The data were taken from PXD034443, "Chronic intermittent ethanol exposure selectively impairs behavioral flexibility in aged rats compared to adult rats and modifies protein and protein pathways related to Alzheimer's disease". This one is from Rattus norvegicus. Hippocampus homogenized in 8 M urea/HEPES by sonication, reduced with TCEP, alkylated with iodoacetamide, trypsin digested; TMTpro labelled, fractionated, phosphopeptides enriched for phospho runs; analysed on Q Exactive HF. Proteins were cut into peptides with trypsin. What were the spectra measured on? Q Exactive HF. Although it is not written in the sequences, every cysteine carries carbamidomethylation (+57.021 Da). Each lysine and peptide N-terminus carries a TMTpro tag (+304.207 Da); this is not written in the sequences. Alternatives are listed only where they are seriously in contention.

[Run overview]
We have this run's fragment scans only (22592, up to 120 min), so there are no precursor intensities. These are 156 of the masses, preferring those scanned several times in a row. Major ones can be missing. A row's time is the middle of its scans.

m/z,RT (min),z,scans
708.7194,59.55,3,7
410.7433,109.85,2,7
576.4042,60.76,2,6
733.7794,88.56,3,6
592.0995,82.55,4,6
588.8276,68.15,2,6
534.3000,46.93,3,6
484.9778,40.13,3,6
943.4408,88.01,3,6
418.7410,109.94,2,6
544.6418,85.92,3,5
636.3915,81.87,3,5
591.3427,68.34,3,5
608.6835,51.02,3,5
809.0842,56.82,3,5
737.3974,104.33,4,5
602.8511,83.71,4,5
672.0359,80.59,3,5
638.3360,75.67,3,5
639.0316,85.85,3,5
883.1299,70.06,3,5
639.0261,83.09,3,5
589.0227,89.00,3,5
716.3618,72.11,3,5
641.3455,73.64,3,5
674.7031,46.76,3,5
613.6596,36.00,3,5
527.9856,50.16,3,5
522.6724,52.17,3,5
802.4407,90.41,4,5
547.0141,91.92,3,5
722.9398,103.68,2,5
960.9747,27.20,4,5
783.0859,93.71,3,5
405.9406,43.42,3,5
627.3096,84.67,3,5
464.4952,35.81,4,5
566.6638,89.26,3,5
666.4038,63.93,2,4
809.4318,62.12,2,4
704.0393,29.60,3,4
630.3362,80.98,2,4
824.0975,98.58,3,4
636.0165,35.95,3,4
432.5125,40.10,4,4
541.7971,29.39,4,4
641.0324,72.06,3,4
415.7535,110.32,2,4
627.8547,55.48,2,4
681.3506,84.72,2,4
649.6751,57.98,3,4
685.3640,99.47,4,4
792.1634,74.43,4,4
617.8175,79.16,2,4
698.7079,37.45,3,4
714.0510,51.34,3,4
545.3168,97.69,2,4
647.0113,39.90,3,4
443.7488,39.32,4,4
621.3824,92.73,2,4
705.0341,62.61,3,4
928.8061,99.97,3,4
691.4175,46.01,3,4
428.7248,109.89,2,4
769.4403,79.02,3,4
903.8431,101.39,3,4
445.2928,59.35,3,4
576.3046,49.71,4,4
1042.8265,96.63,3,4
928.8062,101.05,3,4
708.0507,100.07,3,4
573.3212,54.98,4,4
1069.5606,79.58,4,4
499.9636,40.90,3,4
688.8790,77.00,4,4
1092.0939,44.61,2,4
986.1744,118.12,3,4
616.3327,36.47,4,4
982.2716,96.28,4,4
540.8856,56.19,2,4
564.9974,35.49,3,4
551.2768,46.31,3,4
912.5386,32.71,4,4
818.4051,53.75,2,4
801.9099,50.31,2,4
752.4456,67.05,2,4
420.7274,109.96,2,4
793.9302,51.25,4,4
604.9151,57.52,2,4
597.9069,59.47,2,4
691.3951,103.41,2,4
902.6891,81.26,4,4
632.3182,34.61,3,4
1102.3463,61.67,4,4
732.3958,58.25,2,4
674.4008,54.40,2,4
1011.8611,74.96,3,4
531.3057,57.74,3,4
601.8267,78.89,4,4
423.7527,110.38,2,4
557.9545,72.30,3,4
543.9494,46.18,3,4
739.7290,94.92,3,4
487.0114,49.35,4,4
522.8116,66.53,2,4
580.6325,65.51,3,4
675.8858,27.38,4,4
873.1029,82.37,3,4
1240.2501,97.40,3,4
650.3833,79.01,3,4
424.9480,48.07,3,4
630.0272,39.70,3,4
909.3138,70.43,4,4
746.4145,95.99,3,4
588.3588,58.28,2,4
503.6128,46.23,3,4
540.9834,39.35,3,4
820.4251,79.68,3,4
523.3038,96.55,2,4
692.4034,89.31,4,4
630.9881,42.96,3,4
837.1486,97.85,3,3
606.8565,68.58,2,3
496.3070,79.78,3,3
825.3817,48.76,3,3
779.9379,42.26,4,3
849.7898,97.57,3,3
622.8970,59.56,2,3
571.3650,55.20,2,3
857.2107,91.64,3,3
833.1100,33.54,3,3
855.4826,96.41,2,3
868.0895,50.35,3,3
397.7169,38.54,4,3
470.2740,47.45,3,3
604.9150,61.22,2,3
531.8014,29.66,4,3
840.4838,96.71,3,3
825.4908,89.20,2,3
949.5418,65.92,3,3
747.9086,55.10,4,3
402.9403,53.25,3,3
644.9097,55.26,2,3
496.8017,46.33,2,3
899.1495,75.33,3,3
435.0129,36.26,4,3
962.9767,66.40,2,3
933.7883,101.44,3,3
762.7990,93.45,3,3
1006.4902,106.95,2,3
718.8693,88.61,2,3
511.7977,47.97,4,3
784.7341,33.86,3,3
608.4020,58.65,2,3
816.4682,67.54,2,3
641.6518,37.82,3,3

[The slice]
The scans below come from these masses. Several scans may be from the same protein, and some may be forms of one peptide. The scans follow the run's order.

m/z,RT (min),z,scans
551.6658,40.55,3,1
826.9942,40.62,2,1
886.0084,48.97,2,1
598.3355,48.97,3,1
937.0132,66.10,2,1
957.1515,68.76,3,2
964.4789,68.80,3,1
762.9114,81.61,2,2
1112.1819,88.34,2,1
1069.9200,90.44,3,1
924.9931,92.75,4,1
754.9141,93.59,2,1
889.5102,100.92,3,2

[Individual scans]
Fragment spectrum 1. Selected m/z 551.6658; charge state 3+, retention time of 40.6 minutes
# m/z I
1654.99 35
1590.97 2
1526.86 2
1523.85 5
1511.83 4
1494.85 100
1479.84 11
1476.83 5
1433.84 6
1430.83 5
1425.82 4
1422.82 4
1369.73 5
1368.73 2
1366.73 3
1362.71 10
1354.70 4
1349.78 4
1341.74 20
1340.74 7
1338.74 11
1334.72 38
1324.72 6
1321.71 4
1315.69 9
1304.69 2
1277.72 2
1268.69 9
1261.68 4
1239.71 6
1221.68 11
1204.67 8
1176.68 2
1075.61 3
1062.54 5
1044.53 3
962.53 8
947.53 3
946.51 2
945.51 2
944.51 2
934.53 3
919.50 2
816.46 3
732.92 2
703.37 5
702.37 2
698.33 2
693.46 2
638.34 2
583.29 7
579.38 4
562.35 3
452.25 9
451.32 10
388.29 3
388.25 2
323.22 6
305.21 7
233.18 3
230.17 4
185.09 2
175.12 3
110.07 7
Assigned peaks: 305.21 -> intact tag | 451.32 -> y1 | 562.35 -> y2-NH3 | 579.38 -> y2 | 702.37 -> b3-NH3 | 944.51 -> b5-NH3
Possible peptides:
1) ERELELQK: very likely

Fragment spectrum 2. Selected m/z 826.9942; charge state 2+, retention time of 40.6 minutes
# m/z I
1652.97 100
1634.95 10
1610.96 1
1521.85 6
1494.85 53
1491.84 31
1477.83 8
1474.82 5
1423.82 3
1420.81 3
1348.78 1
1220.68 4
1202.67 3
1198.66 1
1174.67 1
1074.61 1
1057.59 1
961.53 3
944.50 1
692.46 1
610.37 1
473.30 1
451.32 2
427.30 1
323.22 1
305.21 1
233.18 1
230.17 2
Assigned peaks: 305.21 -> intact tag | 451.32 -> y1 | 610.37 -> y7 2+ | 692.46 -> y3 | 944.50 -> b5-NH3 | 961.53 -> b5 | 1057.59 -> b6-NH3 | 1074.61 -> b6 | 1174.67 -> a7 | 1202.67 -> b7 | 1652.97 -> parent
Possible peptides:
1) EELERLQK: likely
2) ERELELQK: long shot
More than one peptide fits the precursor and some of the fragments.

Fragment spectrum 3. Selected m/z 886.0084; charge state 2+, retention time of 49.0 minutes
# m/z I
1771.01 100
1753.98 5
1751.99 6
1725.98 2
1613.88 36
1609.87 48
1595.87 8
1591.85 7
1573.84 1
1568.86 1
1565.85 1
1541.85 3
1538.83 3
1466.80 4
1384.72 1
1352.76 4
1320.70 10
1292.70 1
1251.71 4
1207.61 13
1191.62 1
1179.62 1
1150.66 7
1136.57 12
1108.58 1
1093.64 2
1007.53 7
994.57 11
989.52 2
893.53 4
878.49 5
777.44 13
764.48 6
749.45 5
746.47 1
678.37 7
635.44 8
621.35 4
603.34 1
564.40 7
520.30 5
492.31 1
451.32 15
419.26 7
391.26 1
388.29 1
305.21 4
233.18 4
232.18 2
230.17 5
Assigned peaks: 305.21 -> intact tag | 391.26 -> a1 | 419.26 -> b1 | 451.32 -> y1 | 492.31 -> a2 | 520.30 -> b2 | 564.40 -> y2 | 603.34 -> b3-H2O | 621.35 -> b3 | 635.44 -> y3 | 678.37 -> b4 | 746.47 -> y4-H2O | 749.45 -> a5 | 764.48 -> y4 | 777.44 -> b5 | 878.49 -> b6 | 893.53 -> y5 | 989.52 -> b7-H2O | 994.57 -> y6 | 1007.53 -> b7 | 1093.64 -> y7 | 1108.58 -> a8 | 1136.57 -> b8 | 1150.66 -> y8 | 1179.62 -> a9 | 1207.61 -> b9 | 1251.71 -> y9 | 1292.70 -> a10 | 1320.70 -> b10 | 1352.76 -> y10 | 1771.01 -> parent
Possible peptides:
1) NTTGVTEEALK: near certain

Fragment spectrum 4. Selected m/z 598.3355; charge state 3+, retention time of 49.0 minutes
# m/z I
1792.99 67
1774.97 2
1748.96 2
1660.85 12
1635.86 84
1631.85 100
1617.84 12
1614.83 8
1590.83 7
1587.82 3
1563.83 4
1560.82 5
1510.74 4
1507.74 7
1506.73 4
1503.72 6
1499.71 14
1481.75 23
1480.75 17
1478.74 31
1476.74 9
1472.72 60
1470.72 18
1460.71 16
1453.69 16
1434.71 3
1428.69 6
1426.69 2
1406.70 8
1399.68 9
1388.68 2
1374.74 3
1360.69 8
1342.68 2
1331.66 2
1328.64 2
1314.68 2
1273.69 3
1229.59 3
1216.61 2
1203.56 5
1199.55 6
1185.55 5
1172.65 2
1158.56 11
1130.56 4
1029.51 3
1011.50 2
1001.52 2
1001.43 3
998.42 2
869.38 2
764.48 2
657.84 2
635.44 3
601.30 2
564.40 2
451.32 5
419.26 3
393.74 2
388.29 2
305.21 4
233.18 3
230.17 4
Assigned peaks: 305.21 -> intact tag | 393.74 -> y4 2+ | 419.26 -> b1 | 451.32 -> y1 | 564.40 -> y2 | 635.44 -> y3 | 1130.56 -> a8 | 1158.56 -> b8 | 1172.65 -> y8 | 1229.59 -> b9 | 1273.69 -> y9 | 1314.68 -> a10 | 1342.68 -> b10 | 1374.74 -> y10 | 1792.99 -> parent
Possible peptides:
1) NTTGVTEEALK and a sodium ion in place of a proton (+21.982 Da), position not fixed by the fragments: toss-up

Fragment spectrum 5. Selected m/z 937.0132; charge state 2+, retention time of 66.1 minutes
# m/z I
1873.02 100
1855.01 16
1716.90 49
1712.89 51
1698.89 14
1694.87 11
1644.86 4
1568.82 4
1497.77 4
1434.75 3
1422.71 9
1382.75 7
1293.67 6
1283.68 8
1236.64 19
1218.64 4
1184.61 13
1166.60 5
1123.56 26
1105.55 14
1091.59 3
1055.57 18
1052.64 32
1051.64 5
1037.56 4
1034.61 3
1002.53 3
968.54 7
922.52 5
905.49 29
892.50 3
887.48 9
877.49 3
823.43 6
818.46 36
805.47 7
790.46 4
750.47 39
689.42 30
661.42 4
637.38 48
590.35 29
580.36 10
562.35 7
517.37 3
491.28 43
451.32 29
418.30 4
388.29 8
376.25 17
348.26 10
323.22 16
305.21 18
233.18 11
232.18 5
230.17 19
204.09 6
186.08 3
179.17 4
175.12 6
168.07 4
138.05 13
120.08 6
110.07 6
Assigned peaks: 305.21 -> intact tag | 348.26 -> a1 | 376.25 -> b1 | 451.32 -> y1 | 491.28 -> b2 | 562.35 -> a3 | 580.36 -> y2 | 590.35 -> b3 | 637.38 -> y3 | 661.42 -> a4 | 689.42 -> b4 | 750.47 -> y4 | 790.46 -> a5 | 818.46 -> b5 | 877.49 -> a6 | 887.48 -> b6-H2O | 905.49 -> b6 | 968.54 -> y5 | 1037.56 -> y6-H2O | 1055.57 -> y6 | 1105.55 -> b7-H2O | 1123.56 -> b7 | 1166.60 -> y7-H2O | 1184.61 -> y7 | 1218.64 -> b8-H2O | 1236.64 -> b8 | 1283.68 -> y8 | 1293.67 -> b9 | 1382.75 -> y9 | 1422.71 -> b10 | 1497.77 -> y10 | 1873.02 -> parent
Possible peptides:
1) ADVVESW[Dioxidation]IGEK: very likely

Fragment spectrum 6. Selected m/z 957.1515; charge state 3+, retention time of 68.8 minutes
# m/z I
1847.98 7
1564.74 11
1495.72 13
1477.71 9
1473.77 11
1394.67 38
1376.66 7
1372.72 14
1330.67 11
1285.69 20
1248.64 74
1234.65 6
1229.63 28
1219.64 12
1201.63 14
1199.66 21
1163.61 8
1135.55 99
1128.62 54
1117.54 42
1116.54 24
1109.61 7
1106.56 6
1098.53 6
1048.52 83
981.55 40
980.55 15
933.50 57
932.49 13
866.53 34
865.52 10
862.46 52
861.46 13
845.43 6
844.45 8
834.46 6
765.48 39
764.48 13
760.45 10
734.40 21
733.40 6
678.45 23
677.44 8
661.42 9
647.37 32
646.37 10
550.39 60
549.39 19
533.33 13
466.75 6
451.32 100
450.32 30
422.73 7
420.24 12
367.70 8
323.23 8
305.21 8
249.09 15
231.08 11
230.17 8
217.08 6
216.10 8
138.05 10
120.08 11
Assigned peaks: 120.08 -> imm F | 216.10 -> SQ internal | 217.08 -> DT internal | 231.08 -> M[Oxidation]T-H2O internal | 249.09 -> M[Oxidation]T internal | 305.21 -> intact tag | 420.24 -> b1 | 451.32 -> y1 | 533.33 -> b2 | 550.39 -> y2 | 647.37 -> b3 | 661.42 -> y3-NH3 | 678.45 -> y3 | 734.40 -> b4 | 765.48 -> y4 | 834.46 -> a5 | 844.45 -> b5-H2O | 845.43 -> b5-NH3 | 862.46 -> b5 | 866.53 -> y5 | 933.50 -> b6 | 981.55 -> y6 | 1048.52 -> b7 | 1117.54 -> b8-H2O | 1128.62 -> y7 | 1135.55 -> b8 | 1199.66 -> y8 | 1248.64 -> b9
Possible peptides:
1) DLNSQADSLM[Oxidation]TSSAFDTSQVK: near certain

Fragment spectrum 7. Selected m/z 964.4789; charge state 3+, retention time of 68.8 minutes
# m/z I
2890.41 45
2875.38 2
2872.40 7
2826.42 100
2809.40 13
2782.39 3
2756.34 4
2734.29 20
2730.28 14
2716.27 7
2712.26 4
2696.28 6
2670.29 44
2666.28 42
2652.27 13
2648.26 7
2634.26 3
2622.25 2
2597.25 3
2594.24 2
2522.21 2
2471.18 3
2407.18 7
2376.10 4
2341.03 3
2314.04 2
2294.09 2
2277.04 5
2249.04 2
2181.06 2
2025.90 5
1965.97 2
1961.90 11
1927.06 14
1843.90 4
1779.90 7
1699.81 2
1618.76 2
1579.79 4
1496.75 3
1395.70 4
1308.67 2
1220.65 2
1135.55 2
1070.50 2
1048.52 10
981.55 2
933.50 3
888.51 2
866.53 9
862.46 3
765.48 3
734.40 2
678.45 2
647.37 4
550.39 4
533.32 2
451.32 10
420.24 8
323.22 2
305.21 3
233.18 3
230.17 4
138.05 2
Against scan 6, the neutral mass is about 21.98 Da heavier. The peaks in common include that scan's b6, b7, b8, y1, y2, y3, y4 and y5.
Assigned peaks: 305.21 -> intact tag | 420.24 -> b1 | 451.32 -> y1 | 533.32 -> b2 | 550.39 -> y2 | 647.37 -> b3 | 678.45 -> y3 | 734.40 -> b4 | 765.48 -> y4 | 862.46 -> b5 | 866.53 -> y5 | 933.50 -> b6 | 1048.52 -> b7 | 1070.50 -> y17-H2O 2+ | 1135.55 -> b8 | 1308.67 -> y9 | 1395.70 -> y10 | 1579.79 -> y12-CH4SO | 1779.90 -> y14-CH4SO | 1843.90 -> y14 | 1961.90 -> b16-CH4SO | 1965.97 -> y16-CH4SO | 2025.90 -> b16 | 2181.06 -> y18-CH4SO
Possible peptides:
1) DLNSQADSLM[Oxidation]TSSAFDTSQVK with a sodium ion in place of a proton (+21.982 Da); the site is not settled: very likely

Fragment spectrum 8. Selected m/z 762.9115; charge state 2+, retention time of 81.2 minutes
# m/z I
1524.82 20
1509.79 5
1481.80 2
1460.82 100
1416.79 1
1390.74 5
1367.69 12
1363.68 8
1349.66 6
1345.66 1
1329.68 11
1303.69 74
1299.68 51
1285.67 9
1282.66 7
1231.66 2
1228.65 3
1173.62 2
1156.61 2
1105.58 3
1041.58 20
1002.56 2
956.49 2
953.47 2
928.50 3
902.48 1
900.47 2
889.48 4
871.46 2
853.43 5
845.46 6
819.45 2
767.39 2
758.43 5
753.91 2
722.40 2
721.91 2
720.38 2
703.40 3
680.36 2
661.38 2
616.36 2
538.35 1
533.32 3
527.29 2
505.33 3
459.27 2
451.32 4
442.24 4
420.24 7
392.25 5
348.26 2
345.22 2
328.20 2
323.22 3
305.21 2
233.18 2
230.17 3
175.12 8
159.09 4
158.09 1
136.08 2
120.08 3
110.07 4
Assigned peaks: 158.09 -> y1-NH3 | 159.09 -> imm W | 175.12 -> y1 | 305.21 -> intact tag | 328.20 -> y3-NH3 | 345.22 -> y3 | 392.25 -> a1 | 420.24 -> b1 | 442.24 -> y4-NH3 | 459.27 -> y4 | 505.33 -> a2 | 533.32 -> b2 | 616.36 -> b3-CH4SO | 680.36 -> b3 | 703.40 -> b4-CH4SO | 753.91 -> parent-H2O 2+ | 758.43 -> y6 | 767.39 -> b4 | 845.46 -> y7 | 889.48 -> b5-CH4SO | 928.50 -> y8-CH4SO | 953.47 -> b5 | 1002.56 -> b6-CH4SO | 1041.58 -> y9-CH4SO | 1105.58 -> y9 | 1173.62 -> b8-CH4SO | 1524.82 -> parent
Possible peptides:
1) DLM[Oxidation]SWINGIR: very likely

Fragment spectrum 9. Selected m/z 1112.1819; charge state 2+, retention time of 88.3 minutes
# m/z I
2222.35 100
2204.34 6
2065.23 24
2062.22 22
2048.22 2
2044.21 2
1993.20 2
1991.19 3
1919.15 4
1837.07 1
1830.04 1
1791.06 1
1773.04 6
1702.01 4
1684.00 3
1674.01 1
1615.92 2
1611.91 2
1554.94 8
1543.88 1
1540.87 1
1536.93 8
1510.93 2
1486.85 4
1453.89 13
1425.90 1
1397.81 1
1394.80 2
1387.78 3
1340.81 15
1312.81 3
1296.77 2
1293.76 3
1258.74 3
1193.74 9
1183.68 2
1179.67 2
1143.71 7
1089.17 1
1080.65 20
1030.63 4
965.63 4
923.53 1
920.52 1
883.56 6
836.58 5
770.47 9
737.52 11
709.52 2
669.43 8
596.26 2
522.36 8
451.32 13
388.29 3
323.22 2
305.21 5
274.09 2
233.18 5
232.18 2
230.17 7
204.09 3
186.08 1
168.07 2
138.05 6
Assigned peaks: 305.21 -> intact tag | 451.32 -> y1 | 522.36 -> y2 | 669.43 -> y3 | 709.52 -> a1 | 737.52 -> b1 | 770.47 -> y4 | 836.58 -> b2 | 883.56 -> y5 | 965.63 -> b3 | 1030.63 -> y6 | 1080.65 -> b4 | 1143.71 -> y7 | 1193.74 -> b5 | 1258.74 -> y8 | 1312.81 -> a6 | 1340.81 -> b6 | 1387.78 -> y9 | 1425.90 -> a7 | 1453.89 -> b7 | 1486.85 -> y10 | 1536.93 -> b8-H2O | 1554.94 -> b8 | 1674.01 -> a9 | 1684.00 -> b9-H2O | 1702.01 -> b9 | 1773.04 -> b10
Possible peptides:
1) KVEDLFLTFAK: near certain

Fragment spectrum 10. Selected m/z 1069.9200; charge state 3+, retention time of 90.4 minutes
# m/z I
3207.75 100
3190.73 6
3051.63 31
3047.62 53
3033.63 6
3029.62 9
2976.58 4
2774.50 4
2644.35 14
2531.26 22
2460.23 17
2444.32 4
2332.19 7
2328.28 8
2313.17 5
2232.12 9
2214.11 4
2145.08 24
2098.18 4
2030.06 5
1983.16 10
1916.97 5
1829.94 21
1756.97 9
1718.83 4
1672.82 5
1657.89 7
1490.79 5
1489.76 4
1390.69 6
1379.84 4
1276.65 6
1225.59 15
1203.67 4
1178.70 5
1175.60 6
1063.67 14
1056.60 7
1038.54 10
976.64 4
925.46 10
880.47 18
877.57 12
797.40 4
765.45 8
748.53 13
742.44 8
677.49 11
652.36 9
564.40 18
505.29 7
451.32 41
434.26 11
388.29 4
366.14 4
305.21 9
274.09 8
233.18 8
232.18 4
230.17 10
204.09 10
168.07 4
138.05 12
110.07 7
Assigned peaks: 305.21 -> intact tag | 434.26 -> b1 | 451.32 -> y1 | 505.29 -> b2 | 564.40 -> y2 | 652.36 -> b3 | 677.49 -> y3 | 748.53 -> y4 | 765.45 -> b4 | 877.57 -> y5 | 880.47 -> b5 | 976.64 -> y6 | 1063.67 -> y7 | 1178.70 -> y8 | 1225.59 -> b8 | 1657.89 -> b9 | 1829.94 -> b11 | 1916.97 -> b12 | 1983.16 -> y13 | 2030.06 -> b13 | 2098.18 -> y14 | 2145.08 -> b14 | 2214.11 -> b15-H2O | 2232.12 -> b15 | 2313.17 -> b16-H2O | 2328.28 -> y16 | 2460.23 -> b17 | 2531.26 -> b18 | 2644.35 -> b19 | 2774.50 -> y20 | 3207.75 -> parent
Possible peptides:
1) EAFLN[Deamidated]TEDKGDSLDSVEALIK: near certain

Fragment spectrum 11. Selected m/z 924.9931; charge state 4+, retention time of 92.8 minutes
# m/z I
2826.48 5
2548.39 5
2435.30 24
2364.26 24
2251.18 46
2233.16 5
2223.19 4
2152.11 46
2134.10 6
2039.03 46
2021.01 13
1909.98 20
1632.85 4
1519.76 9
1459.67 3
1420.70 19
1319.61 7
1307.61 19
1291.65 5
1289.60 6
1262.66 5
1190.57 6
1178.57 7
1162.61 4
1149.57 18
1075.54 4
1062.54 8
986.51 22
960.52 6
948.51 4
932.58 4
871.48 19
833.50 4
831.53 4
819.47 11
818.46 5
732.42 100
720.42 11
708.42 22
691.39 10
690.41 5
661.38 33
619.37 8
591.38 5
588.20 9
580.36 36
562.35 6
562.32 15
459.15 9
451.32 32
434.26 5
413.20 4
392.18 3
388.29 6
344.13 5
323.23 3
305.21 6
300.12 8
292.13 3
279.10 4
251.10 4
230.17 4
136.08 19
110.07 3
Assigned peaks: 136.08 -> imm Y | 251.10 -> YD-CO internal | 279.10 -> YD internal | 292.13 -> YQ internal | 305.21 -> intact tag | 344.13 -> PMD internal | 392.18 -> LYD internal | 434.26 -> b1 | 451.32 -> y1 | 459.15 -> PMDD internal | 562.32 -> b2 | 562.35 -> y2-H2O | 580.36 -> y2 | 588.20 -> PMDDE internal | 591.38 -> TGK internal | 619.37 -> GKE internal | 661.38 -> b3 | 690.41 -> y3-H2O | 691.39 -> y3-NH3 | 708.42 -> y3 | 720.42 -> ETGK internal | 732.42 -> b4 | 871.48 -> y4 | 960.52 -> b6 | 986.51 -> y5 | 1075.54 -> b7 | 1149.57 -> y6 | 1190.57 -> b8 | 1262.66 -> y7 | 1319.61 -> b9 | 1459.67 -> b11-H2O | 1909.98 -> b12 | 2021.01 -> b13-H2O | 2039.03 -> b13 | 2134.10 -> b14-H2O | 2152.11 -> b14 | 2223.19 -> a15 | 2233.16 -> b15-H2O | 2251.18 -> b15 | 2364.26 -> b16 | 2435.30 -> b17 | 2548.39 -> b18 | 2826.48 -> b20
Possible peptides:
1) Q[Deamidated]QVAPMDDETGKELVLALYDYQEK: near certain

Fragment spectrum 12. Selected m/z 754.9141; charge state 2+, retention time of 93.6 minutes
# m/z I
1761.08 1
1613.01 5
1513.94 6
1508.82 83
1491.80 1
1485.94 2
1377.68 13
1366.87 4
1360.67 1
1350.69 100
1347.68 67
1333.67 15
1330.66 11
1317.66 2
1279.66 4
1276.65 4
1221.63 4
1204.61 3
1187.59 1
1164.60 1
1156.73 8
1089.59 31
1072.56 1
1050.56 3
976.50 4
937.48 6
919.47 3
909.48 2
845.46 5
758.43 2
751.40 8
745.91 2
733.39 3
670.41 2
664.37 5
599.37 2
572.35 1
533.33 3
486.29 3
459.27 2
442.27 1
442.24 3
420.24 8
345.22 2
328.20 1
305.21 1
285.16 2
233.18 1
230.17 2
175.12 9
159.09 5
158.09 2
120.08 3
Compared with scan 8, the neutral mass is about 15.99 Da lighter. The peaks in common include scan 8's b1, b2, y1, y3, y4, y6 and y7. Shifted by that mass: that scan's b3 to 664.37, b4 to 751.40, b5 to 937.48, y9 to 1089.59.
Assigned peaks: 158.09 -> y1-NH3 | 159.09 -> imm W | 175.12 -> y1 | 285.16 -> ING internal | 305.21 -> intact tag | 328.20 -> y3-NH3 | 345.22 -> y3 | 420.24 -> b1 | 442.24 -> y4-NH3 | 459.27 -> y4 | 533.33 -> b2 | 572.35 -> y5 | 664.37 -> b3 | 733.39 -> b4-H2O | 745.91 -> parent-H2O 2+ | 751.40 -> b4 | 758.43 -> y6 | 845.46 -> y7 | 909.48 -> a5 | 919.47 -> b5-H2O | 937.48 -> b5 | 976.50 -> y8 | 1050.56 -> b6 | 1072.56 -> y9-NH3 | 1089.59 -> y9 | 1164.60 -> b7 | 1221.63 -> b8 | 1508.82 -> parent
Possible peptides:
1) DLMSWINGIR: near certain

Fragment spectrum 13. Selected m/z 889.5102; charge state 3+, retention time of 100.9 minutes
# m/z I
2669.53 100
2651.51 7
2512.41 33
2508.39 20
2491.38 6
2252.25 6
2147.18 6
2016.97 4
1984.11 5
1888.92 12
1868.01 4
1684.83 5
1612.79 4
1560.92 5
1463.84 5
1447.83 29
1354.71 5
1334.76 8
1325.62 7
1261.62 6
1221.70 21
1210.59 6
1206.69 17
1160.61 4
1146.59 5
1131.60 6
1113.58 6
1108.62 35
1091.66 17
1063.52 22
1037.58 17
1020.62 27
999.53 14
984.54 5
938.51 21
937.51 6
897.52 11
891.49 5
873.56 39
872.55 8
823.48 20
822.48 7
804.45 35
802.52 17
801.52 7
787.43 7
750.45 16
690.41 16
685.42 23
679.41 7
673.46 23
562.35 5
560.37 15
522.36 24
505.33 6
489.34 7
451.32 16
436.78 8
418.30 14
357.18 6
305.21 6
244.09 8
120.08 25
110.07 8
Assigned peaks: 110.07 -> imm H | 120.08 -> imm F | 305.21 -> intact tag | 357.18 -> DQL internal | 418.30 -> b1 | 451.32 -> y1 | 489.34 -> b2 | 505.33 -> y2-NH3 | 522.36 -> y2 | 560.37 -> b3 | 673.46 -> b4 | 685.42 -> y3 | 801.52 -> b5 | 822.48 -> y4 | 872.55 -> b6 | 937.51 -> y5 | 1108.62 -> b18 2+
Possible peptides:
1) IAALQAFADQLIAVDHYAK: near certain

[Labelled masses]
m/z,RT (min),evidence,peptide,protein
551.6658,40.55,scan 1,ERELELQK,Sptan1
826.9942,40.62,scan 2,EELERLQK (uncertain),-
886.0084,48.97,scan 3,NTTGVTEEALK,Sptan1
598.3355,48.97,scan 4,NTTGVTEEALK + a sodium ion in place of a proton (+21.982 Da) (site open) (only a guess),"Sptan1, if the peptide is right"
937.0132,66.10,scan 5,ADVVESW[Dioxidation]IGEK,Sptan1
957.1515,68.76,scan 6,DLNSQADSLM[Oxidation]TSSAFDTSQVK,Sptan1
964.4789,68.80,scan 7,DLNSQADSLM[Oxidation]TSSAFDTSQVK + a sodium ion in place of a proton (+21.982 Da) (site open),Sptan1
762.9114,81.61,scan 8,DLM[Oxidation]SWINGIR,Sptan1
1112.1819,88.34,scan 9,KVEDLFLTFAK,Sptan1
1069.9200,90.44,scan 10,EAFLN[Deamidated]TEDKGDSLDSVEALIK,Sptan1
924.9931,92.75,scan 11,Q[Deamidated]QVAPMDDETGKELVLALYDYQEK,Sptan1
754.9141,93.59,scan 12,DLMSWINGIR,Sptan1
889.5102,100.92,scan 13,IAALQAFADQLIAVDHYAK,Sptan1

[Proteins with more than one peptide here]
- Scans 1, 3, 5, 6, 7, 8, 9, 10, 11, 12 and 13: 9 peptides of Spectrin alpha chain, non-erythrocytic 1 (Sptan1, P16086). These scans cover residues 958-981, 1350-1359, 1465-1485, 1501-1519, 1716-1736, 1985-1995, 2088-2098, 2188-2195 and 2316-2326 of its 2472 residues. Scan 4 may belong here too.